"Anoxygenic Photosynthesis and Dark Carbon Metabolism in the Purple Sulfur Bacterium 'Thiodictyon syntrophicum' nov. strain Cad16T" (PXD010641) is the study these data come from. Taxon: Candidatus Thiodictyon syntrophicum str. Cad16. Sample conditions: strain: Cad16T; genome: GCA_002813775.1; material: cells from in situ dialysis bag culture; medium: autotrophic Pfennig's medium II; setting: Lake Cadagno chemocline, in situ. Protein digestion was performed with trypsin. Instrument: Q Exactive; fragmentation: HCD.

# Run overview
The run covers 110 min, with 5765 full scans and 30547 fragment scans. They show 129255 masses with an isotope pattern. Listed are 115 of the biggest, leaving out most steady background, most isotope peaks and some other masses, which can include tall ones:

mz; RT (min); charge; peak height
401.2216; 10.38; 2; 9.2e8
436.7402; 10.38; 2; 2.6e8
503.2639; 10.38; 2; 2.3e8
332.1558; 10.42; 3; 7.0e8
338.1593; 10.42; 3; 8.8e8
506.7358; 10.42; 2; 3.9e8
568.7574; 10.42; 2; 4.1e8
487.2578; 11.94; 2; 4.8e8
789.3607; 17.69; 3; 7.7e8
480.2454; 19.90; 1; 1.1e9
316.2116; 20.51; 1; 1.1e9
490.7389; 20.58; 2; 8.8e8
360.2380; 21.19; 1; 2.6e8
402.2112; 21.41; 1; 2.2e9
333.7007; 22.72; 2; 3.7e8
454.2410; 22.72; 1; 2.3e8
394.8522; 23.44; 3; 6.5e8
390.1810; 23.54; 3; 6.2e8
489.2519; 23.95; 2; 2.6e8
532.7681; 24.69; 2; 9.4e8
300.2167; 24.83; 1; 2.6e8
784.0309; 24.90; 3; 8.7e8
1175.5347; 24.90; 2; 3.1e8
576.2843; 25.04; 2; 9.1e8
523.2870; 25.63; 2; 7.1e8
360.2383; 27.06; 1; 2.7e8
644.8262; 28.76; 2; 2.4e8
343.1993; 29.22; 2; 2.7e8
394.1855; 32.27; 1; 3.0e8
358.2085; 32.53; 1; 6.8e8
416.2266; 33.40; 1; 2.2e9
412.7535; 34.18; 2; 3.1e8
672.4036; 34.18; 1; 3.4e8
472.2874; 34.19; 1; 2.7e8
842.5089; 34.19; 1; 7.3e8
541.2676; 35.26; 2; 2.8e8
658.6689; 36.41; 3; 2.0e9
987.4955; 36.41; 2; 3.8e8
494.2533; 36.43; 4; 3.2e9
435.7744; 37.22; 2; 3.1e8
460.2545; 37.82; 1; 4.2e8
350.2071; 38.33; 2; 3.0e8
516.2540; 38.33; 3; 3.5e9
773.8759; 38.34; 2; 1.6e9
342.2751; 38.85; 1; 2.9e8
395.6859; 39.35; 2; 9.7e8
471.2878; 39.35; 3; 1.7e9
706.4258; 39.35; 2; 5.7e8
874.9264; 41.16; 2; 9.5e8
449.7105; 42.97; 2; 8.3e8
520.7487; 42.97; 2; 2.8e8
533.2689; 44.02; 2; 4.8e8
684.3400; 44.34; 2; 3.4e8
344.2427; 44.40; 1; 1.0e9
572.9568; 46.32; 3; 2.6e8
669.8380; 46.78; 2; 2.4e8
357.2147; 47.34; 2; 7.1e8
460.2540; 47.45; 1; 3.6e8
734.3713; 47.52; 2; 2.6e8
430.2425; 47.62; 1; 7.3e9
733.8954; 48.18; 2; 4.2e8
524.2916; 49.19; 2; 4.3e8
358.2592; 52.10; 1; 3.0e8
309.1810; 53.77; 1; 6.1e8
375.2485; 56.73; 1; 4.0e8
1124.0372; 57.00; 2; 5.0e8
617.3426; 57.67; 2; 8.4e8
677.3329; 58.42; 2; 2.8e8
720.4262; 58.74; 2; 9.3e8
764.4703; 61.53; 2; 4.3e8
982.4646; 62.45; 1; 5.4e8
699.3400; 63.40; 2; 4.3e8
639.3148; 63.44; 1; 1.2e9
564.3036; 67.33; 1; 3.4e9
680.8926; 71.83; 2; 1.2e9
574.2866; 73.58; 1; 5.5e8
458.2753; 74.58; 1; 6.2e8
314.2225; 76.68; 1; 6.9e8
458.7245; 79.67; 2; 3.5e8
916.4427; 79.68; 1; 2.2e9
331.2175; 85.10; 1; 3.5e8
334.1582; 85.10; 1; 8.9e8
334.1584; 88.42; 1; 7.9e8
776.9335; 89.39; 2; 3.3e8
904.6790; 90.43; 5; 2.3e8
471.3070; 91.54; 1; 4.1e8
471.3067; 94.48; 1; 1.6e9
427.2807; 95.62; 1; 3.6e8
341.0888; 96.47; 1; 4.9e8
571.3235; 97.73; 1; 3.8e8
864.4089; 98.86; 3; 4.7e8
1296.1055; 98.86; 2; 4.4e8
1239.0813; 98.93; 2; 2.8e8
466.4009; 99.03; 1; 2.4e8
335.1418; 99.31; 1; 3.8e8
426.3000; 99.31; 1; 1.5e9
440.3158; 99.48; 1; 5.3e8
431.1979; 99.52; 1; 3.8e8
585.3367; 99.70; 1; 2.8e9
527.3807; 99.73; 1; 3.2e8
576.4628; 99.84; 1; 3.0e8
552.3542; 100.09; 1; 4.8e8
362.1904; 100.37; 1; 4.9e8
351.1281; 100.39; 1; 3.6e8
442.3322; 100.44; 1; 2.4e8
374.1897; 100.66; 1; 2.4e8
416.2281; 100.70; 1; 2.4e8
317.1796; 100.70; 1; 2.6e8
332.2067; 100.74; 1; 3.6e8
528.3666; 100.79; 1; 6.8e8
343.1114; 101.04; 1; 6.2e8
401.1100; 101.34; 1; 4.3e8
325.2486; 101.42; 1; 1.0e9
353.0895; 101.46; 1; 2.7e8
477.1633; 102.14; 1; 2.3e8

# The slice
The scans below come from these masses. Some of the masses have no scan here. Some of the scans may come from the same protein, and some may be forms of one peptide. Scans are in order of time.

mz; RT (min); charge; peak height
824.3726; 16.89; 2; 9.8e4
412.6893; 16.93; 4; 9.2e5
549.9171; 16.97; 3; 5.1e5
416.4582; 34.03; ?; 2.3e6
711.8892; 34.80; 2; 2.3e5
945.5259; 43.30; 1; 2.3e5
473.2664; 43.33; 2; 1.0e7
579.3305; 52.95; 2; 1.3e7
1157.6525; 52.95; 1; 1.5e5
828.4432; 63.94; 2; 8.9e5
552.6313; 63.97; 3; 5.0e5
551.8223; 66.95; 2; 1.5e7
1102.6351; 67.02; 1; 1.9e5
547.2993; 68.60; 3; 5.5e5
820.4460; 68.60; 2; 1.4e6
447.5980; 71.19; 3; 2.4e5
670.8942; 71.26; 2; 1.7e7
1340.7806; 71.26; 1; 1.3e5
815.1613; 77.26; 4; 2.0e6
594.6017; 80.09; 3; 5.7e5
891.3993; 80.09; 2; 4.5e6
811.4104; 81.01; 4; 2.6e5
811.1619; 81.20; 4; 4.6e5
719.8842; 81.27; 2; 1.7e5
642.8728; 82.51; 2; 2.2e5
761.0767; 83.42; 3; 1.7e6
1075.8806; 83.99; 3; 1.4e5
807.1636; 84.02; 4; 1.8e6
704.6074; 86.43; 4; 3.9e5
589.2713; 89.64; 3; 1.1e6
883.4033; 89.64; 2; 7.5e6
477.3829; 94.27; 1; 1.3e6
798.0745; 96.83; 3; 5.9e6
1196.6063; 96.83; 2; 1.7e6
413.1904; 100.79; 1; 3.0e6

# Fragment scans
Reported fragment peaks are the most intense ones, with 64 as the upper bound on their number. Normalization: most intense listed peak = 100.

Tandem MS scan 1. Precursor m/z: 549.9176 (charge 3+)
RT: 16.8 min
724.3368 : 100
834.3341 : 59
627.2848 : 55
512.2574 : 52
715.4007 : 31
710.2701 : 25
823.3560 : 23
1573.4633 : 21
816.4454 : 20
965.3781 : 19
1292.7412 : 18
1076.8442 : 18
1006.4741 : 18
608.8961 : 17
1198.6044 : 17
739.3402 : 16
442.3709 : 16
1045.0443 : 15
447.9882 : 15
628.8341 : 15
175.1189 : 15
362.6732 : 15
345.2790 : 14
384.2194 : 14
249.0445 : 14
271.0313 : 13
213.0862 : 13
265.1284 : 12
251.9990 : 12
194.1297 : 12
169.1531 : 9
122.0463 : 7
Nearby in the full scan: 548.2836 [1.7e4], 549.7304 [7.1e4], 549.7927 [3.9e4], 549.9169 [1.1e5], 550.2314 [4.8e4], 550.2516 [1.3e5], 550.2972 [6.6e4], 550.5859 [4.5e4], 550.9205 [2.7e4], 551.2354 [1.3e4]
Interpretation: SDDHPSALTPDEAHR
Assignment confidence: good, 90%
Protein: Sulfurtransferase (THSYN_26355, A0A2K8UEV7, Candidatus Thiodictyon)
Peak annotations: 724.34: y6, 627.28: y5, 512.26: y4, 710.27: b7, 823.36: b8, 175.12: y1, 362.67: y6++

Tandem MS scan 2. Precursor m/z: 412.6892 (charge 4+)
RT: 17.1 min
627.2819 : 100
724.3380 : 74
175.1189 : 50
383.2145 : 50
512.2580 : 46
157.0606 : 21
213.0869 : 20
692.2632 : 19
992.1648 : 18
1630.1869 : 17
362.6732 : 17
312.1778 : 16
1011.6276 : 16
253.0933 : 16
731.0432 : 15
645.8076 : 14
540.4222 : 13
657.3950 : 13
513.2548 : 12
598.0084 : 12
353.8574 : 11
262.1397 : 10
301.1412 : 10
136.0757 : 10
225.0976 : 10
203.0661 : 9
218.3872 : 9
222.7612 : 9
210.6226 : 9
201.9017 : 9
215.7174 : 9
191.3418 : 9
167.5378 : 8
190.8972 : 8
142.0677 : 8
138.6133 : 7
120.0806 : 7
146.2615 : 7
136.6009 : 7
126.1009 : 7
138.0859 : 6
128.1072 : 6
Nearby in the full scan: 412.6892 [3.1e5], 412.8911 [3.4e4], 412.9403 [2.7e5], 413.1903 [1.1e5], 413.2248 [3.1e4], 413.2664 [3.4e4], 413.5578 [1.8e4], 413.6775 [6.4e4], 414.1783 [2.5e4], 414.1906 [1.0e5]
The same neutral mass as scan 1, at another charge and at about the same time. The peaks in common include scan 1's y1, y4, y5, y6 and y6++.
Interpretation: SDDHPSALTPDEAHR
Assignment confidence: firm, 98%
Protein: Sulfurtransferase (THSYN_26355, A0A2K8UEV7, Candidatus Thiodictyon)
Peak annotations: 627.28: y5, 724.34: y6, 175.12: y1, 383.21: y3, 512.26: y4, 213.09: int(PD), 692.26: b7-H2O, 362.67: y6++, 312.18: y2, 253.09: int(DH), 225.10: int(DH-CO), 203.07: b2

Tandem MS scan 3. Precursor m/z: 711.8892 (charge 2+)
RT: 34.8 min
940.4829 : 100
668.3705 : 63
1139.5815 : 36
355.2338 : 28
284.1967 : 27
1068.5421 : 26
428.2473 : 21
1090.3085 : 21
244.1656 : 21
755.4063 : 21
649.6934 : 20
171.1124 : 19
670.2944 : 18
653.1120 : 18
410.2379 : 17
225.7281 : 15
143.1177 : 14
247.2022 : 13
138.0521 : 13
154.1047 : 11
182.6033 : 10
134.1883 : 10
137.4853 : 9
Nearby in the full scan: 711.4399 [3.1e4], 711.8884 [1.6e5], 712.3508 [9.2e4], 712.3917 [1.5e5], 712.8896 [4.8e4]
Interpretation: AVIAQGQSPERPAV
Assignment confidence: good, 90%
Protein: Aspartate/glutamate/uridylate kinase domain-containing protein (THSYN_31740, A0A2K8UIU3, Candidatus Thiodictyon)
Peak annotations: 940.48: y9, 668.37: b7, 1139.58: y11, 355.23: b4, 284.20: b3, 1068.54: y10, 755.41: b8, 171.11: b2, 143.12: a2

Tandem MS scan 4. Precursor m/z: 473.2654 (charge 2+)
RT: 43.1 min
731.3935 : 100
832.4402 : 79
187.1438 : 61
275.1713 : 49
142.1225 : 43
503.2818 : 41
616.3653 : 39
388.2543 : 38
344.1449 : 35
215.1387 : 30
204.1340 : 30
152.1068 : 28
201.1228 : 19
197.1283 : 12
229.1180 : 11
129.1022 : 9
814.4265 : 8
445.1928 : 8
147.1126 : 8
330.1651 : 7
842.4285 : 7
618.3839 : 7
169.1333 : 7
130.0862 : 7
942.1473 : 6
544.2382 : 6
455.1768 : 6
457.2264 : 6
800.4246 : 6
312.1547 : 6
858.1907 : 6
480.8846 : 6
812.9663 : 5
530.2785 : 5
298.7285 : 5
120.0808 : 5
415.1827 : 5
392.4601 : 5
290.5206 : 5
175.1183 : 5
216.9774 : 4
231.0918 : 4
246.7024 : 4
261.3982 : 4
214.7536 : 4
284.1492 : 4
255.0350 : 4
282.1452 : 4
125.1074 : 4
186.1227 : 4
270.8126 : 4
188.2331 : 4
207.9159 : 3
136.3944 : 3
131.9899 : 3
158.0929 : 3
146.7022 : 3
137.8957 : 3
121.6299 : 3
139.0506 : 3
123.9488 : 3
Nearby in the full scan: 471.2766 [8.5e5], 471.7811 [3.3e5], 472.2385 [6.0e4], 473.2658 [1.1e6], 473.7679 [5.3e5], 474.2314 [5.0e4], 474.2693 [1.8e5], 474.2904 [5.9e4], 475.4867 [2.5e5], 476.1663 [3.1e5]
Interpretation: LTDLDLAGK
Assignment confidence: firm, 99%
Protein: Phosphoglycerate kinase (pgk, A0A2K8U436, Candidatus Thiodictyon)
Peak annotations: 731.39: y7, 832.44: y8, 187.14: a2, 275.17: y3, 503.28: y5, 616.37: y6, 388.25: y4, 344.14: int(DLD), 215.14: b2, 204.13: y2, 201.12: int(DL-CO), 197.13: b2-H2O, 229.12: int(DL), 129.10: y1-H2O, 814.43: y8-H2O, 445.19: int(TDLD), 147.11: y1, 330.17: b3, 130.09: y1-NH3, 457.23: int(DLDL), 312.15: b3-H2O, 186.12: y2-H2O

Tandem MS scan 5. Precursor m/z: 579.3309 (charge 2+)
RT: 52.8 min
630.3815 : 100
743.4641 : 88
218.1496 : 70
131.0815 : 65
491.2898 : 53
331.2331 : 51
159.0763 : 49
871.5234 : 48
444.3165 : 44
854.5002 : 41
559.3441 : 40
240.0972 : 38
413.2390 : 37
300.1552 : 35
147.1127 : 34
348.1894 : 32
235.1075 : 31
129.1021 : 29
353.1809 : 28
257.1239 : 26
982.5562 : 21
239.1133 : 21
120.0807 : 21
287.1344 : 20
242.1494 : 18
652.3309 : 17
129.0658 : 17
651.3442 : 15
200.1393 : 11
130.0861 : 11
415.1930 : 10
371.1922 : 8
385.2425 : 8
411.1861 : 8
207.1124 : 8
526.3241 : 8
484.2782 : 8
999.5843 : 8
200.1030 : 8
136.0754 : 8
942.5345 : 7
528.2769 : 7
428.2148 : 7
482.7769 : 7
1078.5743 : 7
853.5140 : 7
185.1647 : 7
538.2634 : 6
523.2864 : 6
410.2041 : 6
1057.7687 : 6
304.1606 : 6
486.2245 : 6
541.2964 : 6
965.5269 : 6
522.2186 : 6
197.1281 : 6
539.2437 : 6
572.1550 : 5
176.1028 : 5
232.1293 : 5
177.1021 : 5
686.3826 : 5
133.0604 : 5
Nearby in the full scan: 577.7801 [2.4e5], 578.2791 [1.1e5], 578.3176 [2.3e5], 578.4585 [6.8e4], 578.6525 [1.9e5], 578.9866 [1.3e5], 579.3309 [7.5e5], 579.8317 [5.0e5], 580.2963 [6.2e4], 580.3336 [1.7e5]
Interpretation: SAQQLADIIAK
Assignment confidence: firm, 99%
Protein: Phosphoglycerate kinase (pgk, A0A2K8U436, Candidatus Thiodictyon)
Peak annotations: 630.38: y6, 743.46: y7, 218.15: y2, 131.08: a2, 491.29: y9-H2O++, 331.23: y3, 159.08: b2, 871.52: y8, 444.32: y4, 854.50: y8-NH3, 559.34: y5, 413.24: int(LADI), 300.16: int(LAD), 147.11: y1, 129.10: y1-H2O, 257.12: int(QQ), 982.56: y9-NH3, 287.13: b3, 242.15: int(QL), 200.14: y2-H2O, 130.09: y1-NH3, 415.19: b4, 999.58: y9, 200.10: int(AQ), 528.28: b5, 428.21: int(QLAD), 853.51: y8-H2O

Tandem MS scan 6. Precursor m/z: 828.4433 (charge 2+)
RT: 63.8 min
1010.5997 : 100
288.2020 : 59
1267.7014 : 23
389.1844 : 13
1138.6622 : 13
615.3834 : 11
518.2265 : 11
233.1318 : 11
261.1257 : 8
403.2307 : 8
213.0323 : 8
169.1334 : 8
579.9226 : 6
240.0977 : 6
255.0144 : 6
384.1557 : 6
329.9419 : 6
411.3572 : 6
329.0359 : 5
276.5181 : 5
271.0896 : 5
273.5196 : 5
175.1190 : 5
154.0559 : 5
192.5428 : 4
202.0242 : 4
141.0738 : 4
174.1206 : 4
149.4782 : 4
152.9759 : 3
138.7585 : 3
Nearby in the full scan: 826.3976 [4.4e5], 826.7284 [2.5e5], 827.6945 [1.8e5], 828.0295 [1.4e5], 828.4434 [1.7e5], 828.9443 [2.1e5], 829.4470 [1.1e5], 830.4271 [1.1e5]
Interpretation: M[Oxidation]LQEQPQAVLVDIR
Assignment confidence: firm, 99%
Protein: Sulfurtransferase (THSYN_26355, A0A2K8UEV7, Candidatus Thiodictyon)
Peak annotations: 1010.60: y9, 288.20: y2, 1267.70: y11, 389.18: b3, 1138.66: y10, 615.38: y5, 518.23: b4, 233.13: a2, 261.13: b2, 403.23: y3, 175.12: y1

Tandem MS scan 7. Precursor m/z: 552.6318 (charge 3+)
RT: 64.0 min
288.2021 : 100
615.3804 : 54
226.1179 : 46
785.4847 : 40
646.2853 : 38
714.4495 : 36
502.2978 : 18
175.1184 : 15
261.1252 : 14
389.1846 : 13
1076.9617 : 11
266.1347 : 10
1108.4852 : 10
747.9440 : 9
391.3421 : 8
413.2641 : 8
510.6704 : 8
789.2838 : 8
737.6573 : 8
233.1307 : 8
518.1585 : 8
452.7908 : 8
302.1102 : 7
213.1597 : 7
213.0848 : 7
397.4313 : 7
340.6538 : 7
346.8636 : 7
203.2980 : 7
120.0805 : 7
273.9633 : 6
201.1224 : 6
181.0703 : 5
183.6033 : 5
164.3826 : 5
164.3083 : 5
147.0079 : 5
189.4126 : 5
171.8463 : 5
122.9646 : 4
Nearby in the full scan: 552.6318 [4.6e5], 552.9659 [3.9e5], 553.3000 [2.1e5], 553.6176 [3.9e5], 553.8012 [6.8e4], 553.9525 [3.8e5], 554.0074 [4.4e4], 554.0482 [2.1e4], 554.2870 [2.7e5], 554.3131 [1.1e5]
Same neutral mass as scan 6, in a different charge state and at about the same time. The peaks in common include that scan's b2, b3, y1, y2 and y5.
Interpretation: M[Oxidation]LQEQPQAVLVDIR
Assignment confidence: firm, 99%
Protein: Sulfurtransferase (THSYN_26355, A0A2K8UEV7, Candidatus Thiodictyon)
Peak annotations: 288.20: y2, 615.38: y5, 226.12: int(QP), 785.48: y7, 646.29: b5, 714.45: y6, 502.30: y4, 175.12: y1, 261.13: b2, 389.18: b3, 233.13: a2, 213.16: int(VL)

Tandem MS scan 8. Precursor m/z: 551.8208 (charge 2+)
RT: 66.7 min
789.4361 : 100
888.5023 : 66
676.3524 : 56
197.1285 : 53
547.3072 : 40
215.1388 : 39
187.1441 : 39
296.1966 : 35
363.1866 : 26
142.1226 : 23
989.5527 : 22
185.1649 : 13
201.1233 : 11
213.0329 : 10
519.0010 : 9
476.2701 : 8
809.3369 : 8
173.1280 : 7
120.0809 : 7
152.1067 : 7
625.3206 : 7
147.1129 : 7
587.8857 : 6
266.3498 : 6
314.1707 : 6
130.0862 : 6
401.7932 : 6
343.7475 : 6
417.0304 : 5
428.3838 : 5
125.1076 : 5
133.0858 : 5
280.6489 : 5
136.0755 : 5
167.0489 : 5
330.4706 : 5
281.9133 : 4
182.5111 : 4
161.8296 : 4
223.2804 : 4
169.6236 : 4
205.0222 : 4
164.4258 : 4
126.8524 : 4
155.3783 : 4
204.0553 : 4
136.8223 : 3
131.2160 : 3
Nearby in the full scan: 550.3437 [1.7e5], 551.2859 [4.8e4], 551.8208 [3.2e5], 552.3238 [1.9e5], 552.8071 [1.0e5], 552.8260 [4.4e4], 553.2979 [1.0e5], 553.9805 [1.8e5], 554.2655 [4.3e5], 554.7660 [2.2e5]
Interpretation: LTVLEALSEK
Assignment confidence: firm, 99%
Protein: Phosphoglycerate kinase (pgk, A0A2K8U436, Candidatus Thiodictyon)
Peak annotations: 789.44: y7, 888.50: y8, 676.35: y6, 197.13: b2-H2O, 547.31: y5, 215.14: b2, 187.14: a2, 296.20: b3-H2O, 363.19: y3, 989.55: y9, 201.12: int(TV), 476.27: y4, 173.13: int(TV-CO), 147.11: y1, 314.17: int(LEA), 130.09: y1-NH3

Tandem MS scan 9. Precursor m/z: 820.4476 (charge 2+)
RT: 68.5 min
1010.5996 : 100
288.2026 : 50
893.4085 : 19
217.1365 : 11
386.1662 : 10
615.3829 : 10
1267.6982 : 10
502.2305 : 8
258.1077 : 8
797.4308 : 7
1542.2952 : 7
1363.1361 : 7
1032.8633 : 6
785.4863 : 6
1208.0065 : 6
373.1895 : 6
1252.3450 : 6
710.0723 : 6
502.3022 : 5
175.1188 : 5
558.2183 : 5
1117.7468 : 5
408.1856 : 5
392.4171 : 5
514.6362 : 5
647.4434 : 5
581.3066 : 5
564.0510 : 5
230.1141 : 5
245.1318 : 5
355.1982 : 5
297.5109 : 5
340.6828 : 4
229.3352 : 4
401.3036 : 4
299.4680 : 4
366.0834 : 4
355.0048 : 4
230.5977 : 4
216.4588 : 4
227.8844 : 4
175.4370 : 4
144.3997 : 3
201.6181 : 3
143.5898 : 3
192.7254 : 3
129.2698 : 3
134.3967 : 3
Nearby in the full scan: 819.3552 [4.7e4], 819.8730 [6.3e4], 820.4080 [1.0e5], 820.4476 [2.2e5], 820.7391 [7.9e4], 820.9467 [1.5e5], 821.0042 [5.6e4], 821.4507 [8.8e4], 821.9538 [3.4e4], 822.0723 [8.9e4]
Against scan 6, the neutral mass is about 15.99 Da lighter. Recurring here: that scan's y1, y2, y5, y9 and y11. Moved by the same mass: that scan's b2 to 245.13, b3 to 373.19, b4 to 502.23.
Interpretation: MLQEQPQAVLVDIR
Assignment confidence: firm, 99%
Protein: Sulfurtransferase (THSYN_26355, A0A2K8UEV7, Candidatus Thiodictyon)
Peak annotations: 1010.60: y9, 288.20: y2, 217.14: a2, 386.17: int(QEQ), 615.38: y5, 1267.70: y11, 502.23: b4, 258.11: int(QE), 785.49: y7, 373.19: b3, 502.30: y4, 175.12: y1, 230.11: int(QE-CO), 245.13: b2

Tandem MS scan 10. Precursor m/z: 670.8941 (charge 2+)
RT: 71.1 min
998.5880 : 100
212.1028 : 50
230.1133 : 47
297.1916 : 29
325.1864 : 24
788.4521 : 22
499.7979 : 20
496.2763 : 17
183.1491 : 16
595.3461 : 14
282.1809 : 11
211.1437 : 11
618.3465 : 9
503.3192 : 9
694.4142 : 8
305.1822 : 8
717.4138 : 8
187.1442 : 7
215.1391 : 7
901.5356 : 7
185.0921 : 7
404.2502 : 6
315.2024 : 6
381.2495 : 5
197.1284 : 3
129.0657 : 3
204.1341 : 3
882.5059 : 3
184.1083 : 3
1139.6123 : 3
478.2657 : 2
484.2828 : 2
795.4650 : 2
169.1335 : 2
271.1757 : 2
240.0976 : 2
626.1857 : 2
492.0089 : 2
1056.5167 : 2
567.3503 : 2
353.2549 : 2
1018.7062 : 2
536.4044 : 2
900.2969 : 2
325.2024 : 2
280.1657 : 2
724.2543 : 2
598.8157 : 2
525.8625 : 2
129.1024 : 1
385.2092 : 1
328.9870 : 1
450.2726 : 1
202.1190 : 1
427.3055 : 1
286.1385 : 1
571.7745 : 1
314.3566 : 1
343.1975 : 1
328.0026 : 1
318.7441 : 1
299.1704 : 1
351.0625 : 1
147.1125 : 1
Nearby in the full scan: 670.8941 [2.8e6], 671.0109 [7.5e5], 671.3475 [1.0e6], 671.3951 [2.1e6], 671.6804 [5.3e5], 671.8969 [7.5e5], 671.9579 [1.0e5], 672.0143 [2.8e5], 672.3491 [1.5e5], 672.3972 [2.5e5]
Interpretation: GATIPIAVDVVTGK
Assignment confidence: firm, 99%
Protein: Phosphoglycerate kinase (pgk, A0A2K8U436, Candidatus Thiodictyon)
Peak annotations: 998.59: y10, 212.10: b3-H2O, 230.11: b3, 325.19: b4-H2O, 788.45: y8, 499.80: y10++, 496.28: int(PIAVD), 183.15: int(IP-CO), 595.35: int(PIAVDV), 282.18: int(PIA), 211.14: int(IP), 618.35: y6, 503.32: y5, 305.18: y3, 717.41: y7, 187.14: int(TI-CO), 215.14: int(TI), 901.54: y9, 404.25: y4, 315.20: a4, 381.25: int(PIAV), 197.13: int(TI-H2O), 129.07: b2, 204.13: y2, 129.10: y1-H2O, 385.21: int(AVDV), 202.12: a3, 286.14: int(AVD), 343.20: b4, 147.11: y1

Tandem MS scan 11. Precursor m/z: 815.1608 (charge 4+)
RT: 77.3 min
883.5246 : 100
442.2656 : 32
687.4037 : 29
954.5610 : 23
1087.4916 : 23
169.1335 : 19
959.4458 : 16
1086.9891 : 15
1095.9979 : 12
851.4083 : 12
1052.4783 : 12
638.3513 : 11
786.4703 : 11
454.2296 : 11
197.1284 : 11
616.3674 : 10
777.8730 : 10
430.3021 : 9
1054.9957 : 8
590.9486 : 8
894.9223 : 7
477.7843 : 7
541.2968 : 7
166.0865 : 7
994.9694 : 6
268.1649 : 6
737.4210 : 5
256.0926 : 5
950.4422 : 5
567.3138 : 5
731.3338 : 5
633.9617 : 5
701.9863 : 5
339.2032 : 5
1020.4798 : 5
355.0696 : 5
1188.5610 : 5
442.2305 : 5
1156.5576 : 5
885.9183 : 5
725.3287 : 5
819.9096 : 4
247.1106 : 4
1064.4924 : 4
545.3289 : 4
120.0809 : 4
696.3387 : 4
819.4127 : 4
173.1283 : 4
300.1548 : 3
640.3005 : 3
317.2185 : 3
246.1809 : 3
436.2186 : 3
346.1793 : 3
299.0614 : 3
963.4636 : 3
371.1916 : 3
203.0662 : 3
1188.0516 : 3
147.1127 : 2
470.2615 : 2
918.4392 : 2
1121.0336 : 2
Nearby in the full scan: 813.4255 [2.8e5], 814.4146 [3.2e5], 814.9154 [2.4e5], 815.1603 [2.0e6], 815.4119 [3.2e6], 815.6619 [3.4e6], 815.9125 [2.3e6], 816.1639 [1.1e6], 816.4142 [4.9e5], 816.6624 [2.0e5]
Interpretation: VM[Oxidation]VM[Oxidation]SHLGRPEEGVFSEADSLAPVAADLAVK
Assignment confidence: firm, 99%
Protein: Phosphoglycerate kinase (pgk, A0A2K8U436, Candidatus Thiodictyon)
Peak annotations: 883.52: y9, 442.27: y9++, 687.40: y7, 954.56: y10, 1087.49: b20-H2O++ iso1, 169.13: int(PV-CO), 959.45: b17++, 1086.99: b20-H2O++, 1096.00: b20++, 851.41: b15++, 1052.48: b19++, 786.47: y8, 454.23: int(PVAAD), 197.13: int(PV), 616.37: y6, 777.87: b14++, 430.30: y4, 894.92: b16++, 477.78: y10++, 994.97: b18++, 268.16: int(APV), 950.44: b17-H2O++, 567.31: int(PVAADL), 701.99: b19+++, 339.20: int(APVA), 1188.56: b22++ iso1, 885.92: b16-H2O++, 247.11: b2, 545.33: y5, 120.08: imm. F, 300.15: int(ADL), 317.22: y3, 246.18: y2, 346.18: b3, 371.19: int(AADL), 203.07: int(DS), 1188.05: b22++, 147.11: y1

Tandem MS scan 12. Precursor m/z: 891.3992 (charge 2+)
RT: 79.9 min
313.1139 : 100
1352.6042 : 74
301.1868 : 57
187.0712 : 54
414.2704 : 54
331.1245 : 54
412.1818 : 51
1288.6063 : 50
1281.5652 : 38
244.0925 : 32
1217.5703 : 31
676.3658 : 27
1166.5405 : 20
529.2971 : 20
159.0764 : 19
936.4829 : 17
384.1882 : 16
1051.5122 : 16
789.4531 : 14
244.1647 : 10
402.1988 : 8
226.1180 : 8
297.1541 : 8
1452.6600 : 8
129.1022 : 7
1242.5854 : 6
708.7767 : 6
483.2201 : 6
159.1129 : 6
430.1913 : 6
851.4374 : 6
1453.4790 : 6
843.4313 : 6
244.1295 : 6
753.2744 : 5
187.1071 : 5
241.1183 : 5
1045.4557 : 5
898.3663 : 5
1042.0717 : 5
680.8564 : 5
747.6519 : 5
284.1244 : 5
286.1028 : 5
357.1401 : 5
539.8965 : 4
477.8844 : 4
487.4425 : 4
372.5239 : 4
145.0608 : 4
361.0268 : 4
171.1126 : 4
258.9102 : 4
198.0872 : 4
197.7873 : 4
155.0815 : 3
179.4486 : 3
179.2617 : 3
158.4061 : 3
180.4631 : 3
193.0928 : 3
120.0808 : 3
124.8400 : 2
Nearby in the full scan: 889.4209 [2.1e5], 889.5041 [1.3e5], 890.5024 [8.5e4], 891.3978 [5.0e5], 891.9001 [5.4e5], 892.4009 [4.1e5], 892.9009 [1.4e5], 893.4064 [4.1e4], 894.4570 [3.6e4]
Interpretation: DAGSVADDDM[Oxidation]IFDIGPK
Assignment confidence: firm, 99%
Protein: Phosphoglycerate kinase (pgk, A0A2K8U436, Candidatus Thiodictyon)
Peak annotations: 313.11: b4-H2O, 1352.60: y12, 301.19: y3, 187.07: b2, 414.27: y4, 331.12: b4, 412.18: b5-H2O, 1288.61: y12-CH4SO, 1281.57: y11, 244.09: b3, 1217.57: y11-CH4SO, 676.37: y6, 1166.54: y10, 529.30: y5, 159.08: a2, 936.48: y8, 1051.51: y9, 789.45: y7, 244.16: y2, 402.20: a5, 226.12: int(GSV-H2O), 129.10: y1-H2O, 483.22: b6-H2O, 159.11: int(SV-CO), 430.19: b5, 244.13: int(GSV), 187.11: int(SV), 145.06: int(GS), 171.11: int(VA), 155.08: int(GP), 120.08: imm. F

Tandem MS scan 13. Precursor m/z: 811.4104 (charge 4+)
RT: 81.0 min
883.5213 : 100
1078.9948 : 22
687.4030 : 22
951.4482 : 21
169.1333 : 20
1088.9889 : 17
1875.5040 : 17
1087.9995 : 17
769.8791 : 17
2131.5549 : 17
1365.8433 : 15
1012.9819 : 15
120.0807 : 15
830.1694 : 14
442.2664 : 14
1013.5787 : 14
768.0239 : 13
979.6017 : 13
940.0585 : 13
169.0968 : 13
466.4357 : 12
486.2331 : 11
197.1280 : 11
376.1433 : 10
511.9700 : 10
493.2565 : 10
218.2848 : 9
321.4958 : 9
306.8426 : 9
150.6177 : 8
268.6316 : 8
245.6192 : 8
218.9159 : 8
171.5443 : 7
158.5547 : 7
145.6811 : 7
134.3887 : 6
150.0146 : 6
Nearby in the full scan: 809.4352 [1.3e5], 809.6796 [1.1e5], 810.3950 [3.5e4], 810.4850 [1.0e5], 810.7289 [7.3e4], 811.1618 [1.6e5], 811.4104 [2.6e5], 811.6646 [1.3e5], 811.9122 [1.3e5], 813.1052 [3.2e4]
Interpretation: VMVM[Oxidation]SHLGRPEEGVFSEADSLAPVAADLAVK with an M+1 precursor
Assignment confidence: speculative, 30%
Close rivals: VM[Oxidation]VMSHLGRPEEGVFSEADSLAPVAADLAVK with an M+1 precursor - speculative, 25%; other - tentative, 45%
Protein: Phosphoglycerate kinase (pgk, A0A2K8U436, Candidatus Thiodictyon), if the peptide is right
Peak annotations under the best match: 883.52: y9, 1078.99: b20-H2O++, 687.40: y7, 951.45: b17++, 169.13: int(PV-CO), 1088.00: b20++, 769.88: b14++, 120.08: imm. F, 442.27: y9++, 169.10: int(AP), 197.13: int(PV)

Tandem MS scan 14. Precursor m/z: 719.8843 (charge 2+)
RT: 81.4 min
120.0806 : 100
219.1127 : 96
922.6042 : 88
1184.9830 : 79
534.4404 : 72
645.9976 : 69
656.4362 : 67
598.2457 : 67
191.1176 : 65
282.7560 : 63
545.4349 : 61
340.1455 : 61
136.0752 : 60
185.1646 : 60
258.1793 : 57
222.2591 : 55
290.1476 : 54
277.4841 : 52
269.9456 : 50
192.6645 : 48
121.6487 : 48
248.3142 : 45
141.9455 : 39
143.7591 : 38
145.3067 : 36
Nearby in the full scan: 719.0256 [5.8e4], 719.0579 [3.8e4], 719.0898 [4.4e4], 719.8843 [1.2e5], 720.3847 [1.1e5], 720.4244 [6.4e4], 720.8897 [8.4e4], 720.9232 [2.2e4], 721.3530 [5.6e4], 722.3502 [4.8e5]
Interpretation: unidentified

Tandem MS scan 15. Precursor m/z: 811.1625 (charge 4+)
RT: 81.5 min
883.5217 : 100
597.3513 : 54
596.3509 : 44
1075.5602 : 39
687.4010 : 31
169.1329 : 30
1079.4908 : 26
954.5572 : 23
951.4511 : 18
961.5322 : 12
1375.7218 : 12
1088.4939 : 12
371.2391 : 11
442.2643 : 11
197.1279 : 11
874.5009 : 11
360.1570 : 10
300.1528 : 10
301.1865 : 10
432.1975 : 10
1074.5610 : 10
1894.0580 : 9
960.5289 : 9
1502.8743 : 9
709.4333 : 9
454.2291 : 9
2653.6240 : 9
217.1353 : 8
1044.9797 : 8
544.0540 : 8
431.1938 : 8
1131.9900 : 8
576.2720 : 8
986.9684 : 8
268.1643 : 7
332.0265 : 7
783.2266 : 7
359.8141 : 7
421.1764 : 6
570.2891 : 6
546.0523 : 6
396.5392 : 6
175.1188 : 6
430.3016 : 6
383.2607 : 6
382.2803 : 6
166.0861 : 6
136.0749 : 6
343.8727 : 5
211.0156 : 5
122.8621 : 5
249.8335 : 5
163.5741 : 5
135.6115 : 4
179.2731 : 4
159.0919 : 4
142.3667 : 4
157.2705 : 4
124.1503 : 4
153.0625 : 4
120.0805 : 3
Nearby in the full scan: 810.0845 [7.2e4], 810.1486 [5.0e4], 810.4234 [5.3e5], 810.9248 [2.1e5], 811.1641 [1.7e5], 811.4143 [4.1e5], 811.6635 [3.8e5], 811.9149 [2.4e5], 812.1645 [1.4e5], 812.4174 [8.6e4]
Interpretation: VMVM[Oxidation]SHLGRPEEGVFSEADSLAPVAADLAVK
Assignment confidence: speculative, 35%
Close rivals: VM[Oxidation]VMSHLGRPEEGVFSEADSLAPVAADLAVK - speculative, 25%; other - tentative, 40%
Protein: Phosphoglycerate kinase (pgk, A0A2K8U436, Candidatus Thiodictyon), if the peptide is right
Peak annotations under the best match: 883.52: y9, 687.40: y7, 954.56: y10, 951.45: b17++, 442.26: y9++, 300.15: int(ADL), 454.23: int(PVAAD), 986.97: b18++, 268.16: int(APV), 430.30: y4, 120.08: imm. F

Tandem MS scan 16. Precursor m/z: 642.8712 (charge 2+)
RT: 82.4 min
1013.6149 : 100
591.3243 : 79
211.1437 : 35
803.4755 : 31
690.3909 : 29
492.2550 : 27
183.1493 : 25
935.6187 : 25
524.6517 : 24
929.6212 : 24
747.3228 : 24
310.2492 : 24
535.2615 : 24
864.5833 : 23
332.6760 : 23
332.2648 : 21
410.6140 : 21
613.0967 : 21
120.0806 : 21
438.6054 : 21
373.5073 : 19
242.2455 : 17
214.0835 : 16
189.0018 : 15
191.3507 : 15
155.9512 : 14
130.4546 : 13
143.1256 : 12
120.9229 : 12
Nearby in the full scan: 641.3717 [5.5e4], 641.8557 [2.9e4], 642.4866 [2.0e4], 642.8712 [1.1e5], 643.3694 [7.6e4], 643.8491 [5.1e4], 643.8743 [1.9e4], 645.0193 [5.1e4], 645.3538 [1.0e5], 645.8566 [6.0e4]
Interpretation: DGVPILVVGPYR
Assignment confidence: good, 90%
Protein: DNA-binding response regulator (THSYN_07685, A0A2K8U5I7, Candidatus Thiodictyon)
Peak annotations: 1013.61: y9, 591.32: y5, 803.48: y7, 690.39: y6, 492.26: y4

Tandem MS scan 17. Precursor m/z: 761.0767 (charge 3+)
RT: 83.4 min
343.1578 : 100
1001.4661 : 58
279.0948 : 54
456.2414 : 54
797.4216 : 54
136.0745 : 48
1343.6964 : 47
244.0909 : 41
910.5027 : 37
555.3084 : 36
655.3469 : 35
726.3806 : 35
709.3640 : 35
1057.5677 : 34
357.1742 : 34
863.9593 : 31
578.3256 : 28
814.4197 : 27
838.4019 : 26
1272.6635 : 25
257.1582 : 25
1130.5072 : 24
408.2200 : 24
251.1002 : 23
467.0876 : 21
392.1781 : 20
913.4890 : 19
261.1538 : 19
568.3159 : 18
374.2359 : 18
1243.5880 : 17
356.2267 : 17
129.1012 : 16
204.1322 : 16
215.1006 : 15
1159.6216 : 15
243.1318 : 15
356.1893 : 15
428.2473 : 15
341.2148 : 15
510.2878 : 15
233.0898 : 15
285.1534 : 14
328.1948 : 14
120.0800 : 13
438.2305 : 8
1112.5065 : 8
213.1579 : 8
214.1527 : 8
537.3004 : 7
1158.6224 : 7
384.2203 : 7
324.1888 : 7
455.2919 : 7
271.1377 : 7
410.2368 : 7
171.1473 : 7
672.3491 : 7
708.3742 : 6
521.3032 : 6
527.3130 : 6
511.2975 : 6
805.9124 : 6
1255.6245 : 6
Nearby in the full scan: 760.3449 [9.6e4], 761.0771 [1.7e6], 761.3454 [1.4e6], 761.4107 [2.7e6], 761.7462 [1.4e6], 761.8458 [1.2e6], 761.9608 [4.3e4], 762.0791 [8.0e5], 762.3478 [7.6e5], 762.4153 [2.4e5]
Interpretation: VDQLVVGGGIANTFLAASGHGIGK
Assignment confidence: good, 90%
Protein: Phosphoglycerate kinase (pgk, A0A2K8U436, Candidatus Thiodictyon)
Peak annotations: 343.16: b3, 456.24: b4, 797.42: y9, 1343.70: y14, 244.09: int(DQ), 910.50: y10, 555.31: b5, 655.35: y7, 726.38: y8, 709.36: y8-NH3, 1057.57: y11, 357.17: int(DQL), 863.96: y19++, 814.42: y18++, 1272.66: y13, 913.49: y20++, 568.32: y6, 374.24: y4, 356.23: y4-H2O, 129.10: y1-H2O, 204.13: y2, 215.10: b2, 356.19: int(GIAN), 428.25: a4, 341.21: int(QLV), 285.15: int(GGGI), 120.08: imm. F, 438.23: b4-H2O, 213.16: int(LV), 537.30: b5-H2O, 1158.62: y12, 271.14: int(VGGG), 672.35: y14++, 708.37: y8-H2O, 527.31: a5, 511.30: y5, 805.91: y18-NH3++, 1255.62: y13-NH3

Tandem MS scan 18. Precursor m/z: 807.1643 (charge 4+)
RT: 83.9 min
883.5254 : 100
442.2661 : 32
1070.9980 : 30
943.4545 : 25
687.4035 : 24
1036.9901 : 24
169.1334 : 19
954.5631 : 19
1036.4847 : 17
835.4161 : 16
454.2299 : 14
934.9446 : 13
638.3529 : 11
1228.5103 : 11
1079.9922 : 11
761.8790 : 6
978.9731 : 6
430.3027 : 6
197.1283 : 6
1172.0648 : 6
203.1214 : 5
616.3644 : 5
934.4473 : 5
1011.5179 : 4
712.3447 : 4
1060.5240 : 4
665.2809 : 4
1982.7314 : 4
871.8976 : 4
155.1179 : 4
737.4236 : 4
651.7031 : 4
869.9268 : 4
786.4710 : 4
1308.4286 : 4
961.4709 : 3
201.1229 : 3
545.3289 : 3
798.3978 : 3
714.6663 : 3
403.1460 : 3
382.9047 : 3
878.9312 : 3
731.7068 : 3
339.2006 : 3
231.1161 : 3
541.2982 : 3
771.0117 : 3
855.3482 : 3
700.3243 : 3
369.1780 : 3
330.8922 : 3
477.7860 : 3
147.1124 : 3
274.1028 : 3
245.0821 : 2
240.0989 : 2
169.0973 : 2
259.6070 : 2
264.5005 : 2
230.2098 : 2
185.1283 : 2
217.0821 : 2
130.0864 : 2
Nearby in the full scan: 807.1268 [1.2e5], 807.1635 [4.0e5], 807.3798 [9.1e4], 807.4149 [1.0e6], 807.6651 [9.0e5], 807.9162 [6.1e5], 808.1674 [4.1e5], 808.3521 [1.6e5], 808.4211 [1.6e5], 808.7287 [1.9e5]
Relative to scan 11, this peptide measures about 31.99 Da lighter. Shared peaks include that scan's y5, y6, y7, y8, y9, y9++, y10 and y10++. Shifted by that mass, divided by the ion's charge: scan 11's b14++ to 761.88, b15++ to 835.42, b16++ to 878.93, b17++ to 943.45, b18++ to 978.97.
Interpretation: VMVMSHLGRPEEGVFSEADSLAPVAADLAVK
Assignment confidence: firm, 99%
Protein: Phosphoglycerate kinase (pgk, A0A2K8U436, Candidatus Thiodictyon)
Peak annotations: 883.53: y9, 442.27: y9++, 1071.00: b20-H2O++, 943.45: b17++, 687.40: y7, 1036.99: b19++ iso1, 169.13: int(PV-CO), 954.56: y10, 1036.48: b19++, 835.42: b15++, 454.23: int(PVAAD), 934.94: b17-NH3++, 1079.99: b20++, 761.88: b14++, 978.97: b18++, 430.30: y4, 197.13: int(PV), 1172.06: b22++, 203.12: a2, 616.36: y6, 934.45: b17-H2O++, 1011.52: b9, 712.34: b13++, 869.93: b16-H2O++, 786.47: y8, 201.12: int(SL), 545.33: y5, 798.40: b7, 403.15: int(SEAD), 878.93: b16++, 339.20: int(APVA), 231.12: b2, 477.79: y10++, 147.11: y1, 274.10: int(ADS), 169.10: int(AP), 185.13: int(LA), 217.08: int(SE), 130.09: y1-NH3

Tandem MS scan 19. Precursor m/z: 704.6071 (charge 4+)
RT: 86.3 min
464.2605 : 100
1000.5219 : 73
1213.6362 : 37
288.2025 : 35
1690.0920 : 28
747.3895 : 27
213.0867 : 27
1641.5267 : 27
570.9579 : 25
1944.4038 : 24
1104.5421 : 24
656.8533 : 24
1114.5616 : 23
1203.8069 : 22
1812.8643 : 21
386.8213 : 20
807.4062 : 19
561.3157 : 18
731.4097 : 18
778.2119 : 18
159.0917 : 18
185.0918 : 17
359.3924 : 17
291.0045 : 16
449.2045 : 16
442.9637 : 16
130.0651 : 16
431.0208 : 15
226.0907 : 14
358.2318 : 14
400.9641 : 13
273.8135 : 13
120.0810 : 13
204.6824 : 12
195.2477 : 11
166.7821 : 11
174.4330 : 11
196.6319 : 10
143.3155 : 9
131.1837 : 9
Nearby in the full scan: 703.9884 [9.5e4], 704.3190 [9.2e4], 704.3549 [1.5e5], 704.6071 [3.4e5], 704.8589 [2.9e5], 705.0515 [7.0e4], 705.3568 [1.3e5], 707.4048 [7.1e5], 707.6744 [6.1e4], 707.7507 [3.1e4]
Interpretation: GAVHVPWIDEPDWVVNPHFTTEIR with an M+1 precursor
Assignment confidence: good, 90%
Protein: Sulfurtransferase (THSYN_26355, A0A2K8UEV7, Candidatus Thiodictyon)
Peak annotations: 464.26: b5, 1000.52: y8, 1213.64: y10, 288.20: y2, 747.39: b7, 213.09: int(PD), 570.96: y14+++, 1104.54: b10, 656.85: y11++, 1114.56: y9, 807.41: y13++, 561.32: b6, 159.09: imm. W, 185.09: int(PD-CO), 120.08: imm. F

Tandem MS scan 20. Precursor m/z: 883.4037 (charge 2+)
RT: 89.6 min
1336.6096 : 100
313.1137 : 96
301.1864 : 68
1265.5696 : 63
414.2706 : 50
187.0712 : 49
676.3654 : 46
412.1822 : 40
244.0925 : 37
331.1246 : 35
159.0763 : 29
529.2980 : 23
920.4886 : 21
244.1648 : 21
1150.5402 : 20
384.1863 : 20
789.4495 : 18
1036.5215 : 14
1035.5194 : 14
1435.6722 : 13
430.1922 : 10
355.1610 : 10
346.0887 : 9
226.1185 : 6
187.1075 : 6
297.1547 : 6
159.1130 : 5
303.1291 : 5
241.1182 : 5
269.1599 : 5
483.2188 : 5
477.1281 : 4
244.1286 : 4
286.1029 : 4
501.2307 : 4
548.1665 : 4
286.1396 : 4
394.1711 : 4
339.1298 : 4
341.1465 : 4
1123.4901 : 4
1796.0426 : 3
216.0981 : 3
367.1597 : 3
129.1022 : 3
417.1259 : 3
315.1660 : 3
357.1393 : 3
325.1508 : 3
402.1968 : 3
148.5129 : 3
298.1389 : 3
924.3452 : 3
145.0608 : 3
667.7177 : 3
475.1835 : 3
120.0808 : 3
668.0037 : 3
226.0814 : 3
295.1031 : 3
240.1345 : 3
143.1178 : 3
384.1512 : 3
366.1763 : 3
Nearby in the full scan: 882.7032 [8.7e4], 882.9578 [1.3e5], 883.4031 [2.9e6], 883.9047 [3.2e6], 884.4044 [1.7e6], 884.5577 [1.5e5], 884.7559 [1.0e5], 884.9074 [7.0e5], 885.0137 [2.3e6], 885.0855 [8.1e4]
Relative to scan 12, the neutral mass is about 15.99 Da lighter. The peaks in common include that scan's b4, b5, y2, y3, y4, y5, y6 and y7. Shifted by that mass: scan 12's y8 to 920.49, y9 to 1035.52, y10 to 1150.54, y11 to 1265.57, y12 to 1336.61.
Interpretation: DAGSVADDDMIFDIGPK
Assignment confidence: firm, 99%
Protein: Phosphoglycerate kinase (pgk, A0A2K8U436, Candidatus Thiodictyon)
Peak annotations: 1336.61: y12, 313.11: b4-H2O, 301.19: y3, 1265.57: y11, 414.27: y4, 187.07: b2, 676.37: y6, 412.18: b5-H2O, 244.09: b3, 331.12: b4, 159.08: a2, 529.30: y5, 920.49: y8, 244.16: y2, 1150.54: y10, 789.45: y7, 1036.52: y9 iso1, 1035.52: y9, 1435.67: y13, 430.19: b5, 346.09: int(DDD), 226.12: int(GSV-H2O), 187.11: int(SV), 159.11: int(SV-CO), 303.13: a4, 483.22: b6-H2O, 477.13: int(DDDM), 244.13: int(GSV), 501.23: b6, 286.14: int(VAD), 216.10: a3, 129.10: y1-H2O, 417.13: int(ADDD), 315.17: int(AGSV), 402.20: a5, 145.06: int(GS), 475.18: int(DDMI), 120.08: imm. F, 226.08: b3-H2O

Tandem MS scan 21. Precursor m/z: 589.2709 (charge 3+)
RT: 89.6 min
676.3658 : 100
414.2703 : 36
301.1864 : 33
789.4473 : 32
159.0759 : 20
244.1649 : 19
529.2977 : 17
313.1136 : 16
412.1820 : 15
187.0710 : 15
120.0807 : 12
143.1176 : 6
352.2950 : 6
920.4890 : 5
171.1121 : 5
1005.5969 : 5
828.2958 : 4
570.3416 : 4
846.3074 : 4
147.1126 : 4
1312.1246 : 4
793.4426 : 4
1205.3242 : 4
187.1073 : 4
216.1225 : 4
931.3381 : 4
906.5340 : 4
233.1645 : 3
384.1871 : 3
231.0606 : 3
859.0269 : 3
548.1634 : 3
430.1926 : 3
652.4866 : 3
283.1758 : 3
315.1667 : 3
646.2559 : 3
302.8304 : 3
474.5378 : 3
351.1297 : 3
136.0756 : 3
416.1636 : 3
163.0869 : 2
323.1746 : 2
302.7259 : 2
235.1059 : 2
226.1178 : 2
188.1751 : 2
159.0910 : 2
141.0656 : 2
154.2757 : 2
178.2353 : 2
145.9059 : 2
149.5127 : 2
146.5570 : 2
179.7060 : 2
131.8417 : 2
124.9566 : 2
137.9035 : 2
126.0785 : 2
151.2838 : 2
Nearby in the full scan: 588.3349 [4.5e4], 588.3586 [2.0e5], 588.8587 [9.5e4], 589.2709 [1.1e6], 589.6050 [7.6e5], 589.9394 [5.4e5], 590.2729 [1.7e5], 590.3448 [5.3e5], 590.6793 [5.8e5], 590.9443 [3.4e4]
Same neutral mass as scan 20, in a different charge state and at about the same time. Shared peaks include scan 20's b5, y2, y3, y4, y5, y6, y7 and y8.
Interpretation: DAGSVADDDMIFDIGPK
Assignment confidence: firm, 99%
Protein: Phosphoglycerate kinase (pgk, A0A2K8U436, Candidatus Thiodictyon)
Peak annotations: 676.37: y6, 414.27: y4, 301.19: y3, 789.45: y7, 159.08: a2, 244.16: y2, 529.30: y5, 313.11: b4-H2O, 412.18: b5-H2O, 187.07: b2, 120.08: imm. F, 143.12: int(VA-CO), 920.49: y8, 171.11: int(VA), 828.30: b9-H2O, 846.31: b9, 147.11: y1, 187.11: int(SV), 231.06: int(DD), 430.19: b5, 283.18: y3-H2O, 315.17: int(AGSV)

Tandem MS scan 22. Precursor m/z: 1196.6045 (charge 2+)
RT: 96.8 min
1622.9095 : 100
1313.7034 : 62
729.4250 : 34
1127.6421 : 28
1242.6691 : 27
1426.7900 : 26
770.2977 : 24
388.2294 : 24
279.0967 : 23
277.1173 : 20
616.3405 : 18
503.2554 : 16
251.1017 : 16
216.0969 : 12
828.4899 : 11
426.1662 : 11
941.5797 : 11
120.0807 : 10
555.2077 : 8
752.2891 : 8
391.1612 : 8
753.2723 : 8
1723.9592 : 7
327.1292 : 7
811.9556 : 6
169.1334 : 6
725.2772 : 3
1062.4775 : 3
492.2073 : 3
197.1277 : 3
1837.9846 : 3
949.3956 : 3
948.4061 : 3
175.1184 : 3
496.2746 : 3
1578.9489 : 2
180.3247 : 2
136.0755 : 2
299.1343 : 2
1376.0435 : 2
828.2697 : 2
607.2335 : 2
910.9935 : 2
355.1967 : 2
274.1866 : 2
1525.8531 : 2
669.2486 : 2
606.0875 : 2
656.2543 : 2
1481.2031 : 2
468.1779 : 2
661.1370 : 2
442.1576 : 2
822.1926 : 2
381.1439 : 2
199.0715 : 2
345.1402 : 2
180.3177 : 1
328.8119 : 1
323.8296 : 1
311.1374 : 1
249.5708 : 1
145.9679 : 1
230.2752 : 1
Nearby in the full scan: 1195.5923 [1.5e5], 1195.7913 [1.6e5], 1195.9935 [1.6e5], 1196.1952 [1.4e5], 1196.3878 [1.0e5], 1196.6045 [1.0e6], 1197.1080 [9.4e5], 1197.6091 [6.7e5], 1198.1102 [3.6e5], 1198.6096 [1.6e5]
Interpretation: DYFENTPVIADGELVLLDNVR
Assignment confidence: firm, 99%
Protein: Phosphoglycerate kinase (pgk, A0A2K8U436, Candidatus Thiodictyon)
Peak annotations: 1622.91: y15, 1313.70: y12, 729.43: y6, 1127.64: y10, 1242.67: y11, 1426.79: y13, 770.30: b6, 388.23: y3, 279.10: b2, 277.12: int(FE), 616.34: y5, 503.26: y4, 251.10: a2, 216.10: int(NT), 828.49: y7, 426.17: b3, 941.58: y8, 120.08: imm. F, 555.21: b4, 752.29: b6-H2O, 391.16: int(FEN), 753.27: b6-NH3, 1723.96: y16, 327.13: int(ENT-H2O), 811.96: y15++, 169.13: int(PV-CO), 1062.48: b9-NH3, 492.21: int(FENT), 197.13: int(PV), 1837.98: y17, 949.40: b8-NH3, 948.41: b8-H2O, 175.12: y1, 496.27: int(PVIAD), 136.08: imm. Y, 910.99: y17-NH3++, 274.19: y2, 1525.85: y14, 669.25: b5, 345.14: int(ENT), 311.14: int(YF)

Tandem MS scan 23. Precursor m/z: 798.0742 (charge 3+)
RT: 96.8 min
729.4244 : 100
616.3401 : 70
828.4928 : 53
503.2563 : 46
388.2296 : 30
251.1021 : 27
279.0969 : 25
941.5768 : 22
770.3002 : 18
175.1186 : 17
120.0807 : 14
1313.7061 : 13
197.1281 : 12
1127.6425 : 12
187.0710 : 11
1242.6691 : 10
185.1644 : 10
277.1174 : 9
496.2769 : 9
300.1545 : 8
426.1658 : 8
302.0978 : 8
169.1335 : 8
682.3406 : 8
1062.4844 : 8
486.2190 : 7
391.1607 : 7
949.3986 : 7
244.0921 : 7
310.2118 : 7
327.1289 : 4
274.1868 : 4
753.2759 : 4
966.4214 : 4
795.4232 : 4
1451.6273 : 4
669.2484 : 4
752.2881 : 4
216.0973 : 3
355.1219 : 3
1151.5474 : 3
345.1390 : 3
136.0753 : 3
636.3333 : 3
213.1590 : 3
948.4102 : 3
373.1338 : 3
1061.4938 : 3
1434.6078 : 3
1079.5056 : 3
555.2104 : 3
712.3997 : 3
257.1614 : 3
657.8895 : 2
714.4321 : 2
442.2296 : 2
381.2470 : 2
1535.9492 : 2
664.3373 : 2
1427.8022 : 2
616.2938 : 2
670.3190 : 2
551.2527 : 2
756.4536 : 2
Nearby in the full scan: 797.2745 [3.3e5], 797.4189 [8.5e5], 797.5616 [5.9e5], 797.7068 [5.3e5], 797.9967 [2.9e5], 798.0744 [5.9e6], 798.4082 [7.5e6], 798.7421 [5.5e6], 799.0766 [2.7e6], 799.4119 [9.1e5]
The same neutral mass as scan 22, at another charge and at about the same time. Shared peaks include scan 22's y4, y5, y6, y7, y8, y10, y11 and y12.
Interpretation: DYFENTPVIADGELVLLDNVR
Assignment confidence: firm, 99%
Protein: Phosphoglycerate kinase (pgk, A0A2K8U436, Candidatus Thiodictyon)
Peak annotations: 729.42: y6, 616.34: y5, 828.49: y7, 503.26: y4, 388.23: y3, 251.10: a2, 279.10: b2, 941.58: y8, 770.30: b6, 175.12: y1, 120.08: imm. F, 1313.71: y12, 197.13: int(PV), 1127.64: y10, 187.07: int(AD), 1242.67: y11, 185.16: int(VI-CO), 277.12: int(FE), 496.28: int(PVIAD), 300.15: int(IAD), 426.17: b3, 302.10: int(DGE), 169.13: int(PV-CO), 1062.48: b9-NH3, 391.16: int(FEN), 949.40: b8-NH3, 244.09: int(EN), 310.21: int(PVI), 327.13: int(ENT-H2O), 274.19: y2, 753.28: b6-NH3, 966.42: b8, 1451.63: b13, 669.25: b5, 752.29: b6-H2O, 216.10: int(NT), 345.14: int(ENT), 136.08: imm. Y, 213.16: int(VI), 948.41: b8-H2O, 373.13: int(ADGE), 1061.49: b9-H2O, 1434.61: b13-NH3, 1079.51: b9, 555.21: b4, 712.40: y6-NH3, 257.16: y2-NH3, 442.23: int(LDNV), 381.25: int(PVIA)

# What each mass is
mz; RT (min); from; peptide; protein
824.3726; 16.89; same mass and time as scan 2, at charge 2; SDDHPSALTPDEAHR; Sulfurtransferase (A0A2K8UEV7)
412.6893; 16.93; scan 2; SDDHPSALTPDEAHR; Sulfurtransferase (A0A2K8UEV7)
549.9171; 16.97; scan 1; SDDHPSALTPDEAHR; Sulfurtransferase (A0A2K8UEV7)
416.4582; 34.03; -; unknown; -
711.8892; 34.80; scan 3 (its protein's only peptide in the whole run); AVIAQGQSPERPAV; Aspartate/glutamate/uridylate kinase domain-containing protein (A0A2K8UIU3) (rests on one peptide)
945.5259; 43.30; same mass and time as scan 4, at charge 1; LTDLDLAGK; pgk
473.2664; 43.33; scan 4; LTDLDLAGK; pgk
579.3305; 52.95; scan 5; SAQQLADIIAK; pgk
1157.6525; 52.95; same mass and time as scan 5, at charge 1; SAQQLADIIAK; pgk
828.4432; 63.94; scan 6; M[Oxidation]LQEQPQAVLVDIR; Sulfurtransferase (A0A2K8UEV7)
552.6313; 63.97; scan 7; M[Oxidation]LQEQPQAVLVDIR; Sulfurtransferase (A0A2K8UEV7)
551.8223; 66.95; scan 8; LTVLEALSEK; pgk
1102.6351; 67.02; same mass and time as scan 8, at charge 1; LTVLEALSEK; pgk
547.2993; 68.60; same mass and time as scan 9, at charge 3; MLQEQPQAVLVDIR; Sulfurtransferase (A0A2K8UEV7)
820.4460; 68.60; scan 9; MLQEQPQAVLVDIR; Sulfurtransferase (A0A2K8UEV7)
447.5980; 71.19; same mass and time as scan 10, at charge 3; GATIPIAVDVVTGK; pgk
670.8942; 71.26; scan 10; GATIPIAVDVVTGK; pgk
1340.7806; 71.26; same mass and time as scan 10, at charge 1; GATIPIAVDVVTGK; pgk
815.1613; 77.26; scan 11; VM[Oxidation]VM[Oxidation]SHLGRPEEGVFSEADSLAPVAADLAVK; pgk
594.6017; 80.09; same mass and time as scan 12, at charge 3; DAGSVADDDM[Oxidation]IFDIGPK; pgk
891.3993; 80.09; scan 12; DAGSVADDDM[Oxidation]IFDIGPK; pgk
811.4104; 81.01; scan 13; VMVM[Oxidation]SHLGRPEEGVFSEADSLAPVAADLAVK with an M+1 precursor (only a guess); pgk, if the peptide is right
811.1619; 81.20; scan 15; VMVM[Oxidation]SHLGRPEEGVFSEADSLAPVAADLAVK (only a guess); pgk, if the peptide is right
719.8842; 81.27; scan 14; unknown; -
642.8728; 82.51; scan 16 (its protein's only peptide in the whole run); DGVPILVVGPYR; DNA-binding response regulator (A0A2K8U5I7) (rests on one peptide)
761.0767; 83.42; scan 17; VDQLVVGGGIANTFLAASGHGIGK; pgk
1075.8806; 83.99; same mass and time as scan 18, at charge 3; VMVMSHLGRPEEGVFSEADSLAPVAADLAVK; pgk
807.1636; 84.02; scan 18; VMVMSHLGRPEEGVFSEADSLAPVAADLAVK; pgk
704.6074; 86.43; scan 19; GAVHVPWIDEPDWVVNPHFTTEIR with an M+1 precursor; Sulfurtransferase (A0A2K8UEV7)
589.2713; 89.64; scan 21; DAGSVADDDMIFDIGPK; pgk
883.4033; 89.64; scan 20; DAGSVADDDMIFDIGPK; pgk
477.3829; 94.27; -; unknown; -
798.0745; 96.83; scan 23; DYFENTPVIADGELVLLDNVR; pgk
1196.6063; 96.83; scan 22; DYFENTPVIADGELVLLDNVR; pgk
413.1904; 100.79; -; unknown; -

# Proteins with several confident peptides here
- Scans 1, 2, 6, 7, 9 and 19: 3 peptides of Sulfurtransferase (THSYN_26355, A0A2K8UEV7, Candidatus Thiodictyon). These scans cover residues 2-30 and 43-66 of its 142 residues.
- Scans 4, 5, 8, 10, 11, 12, 17, 18, 20, 21, 22 and 23: 8 peptides of Phosphoglycerate kinase (pgk, A0A2K8U436, Candidatus Thiodictyon). These scans cover residues 6-14, 54-84, 94-114, 199-232, 254-267 and 279-306 of its 393 residues. Scans 13 and 15 may belong here too.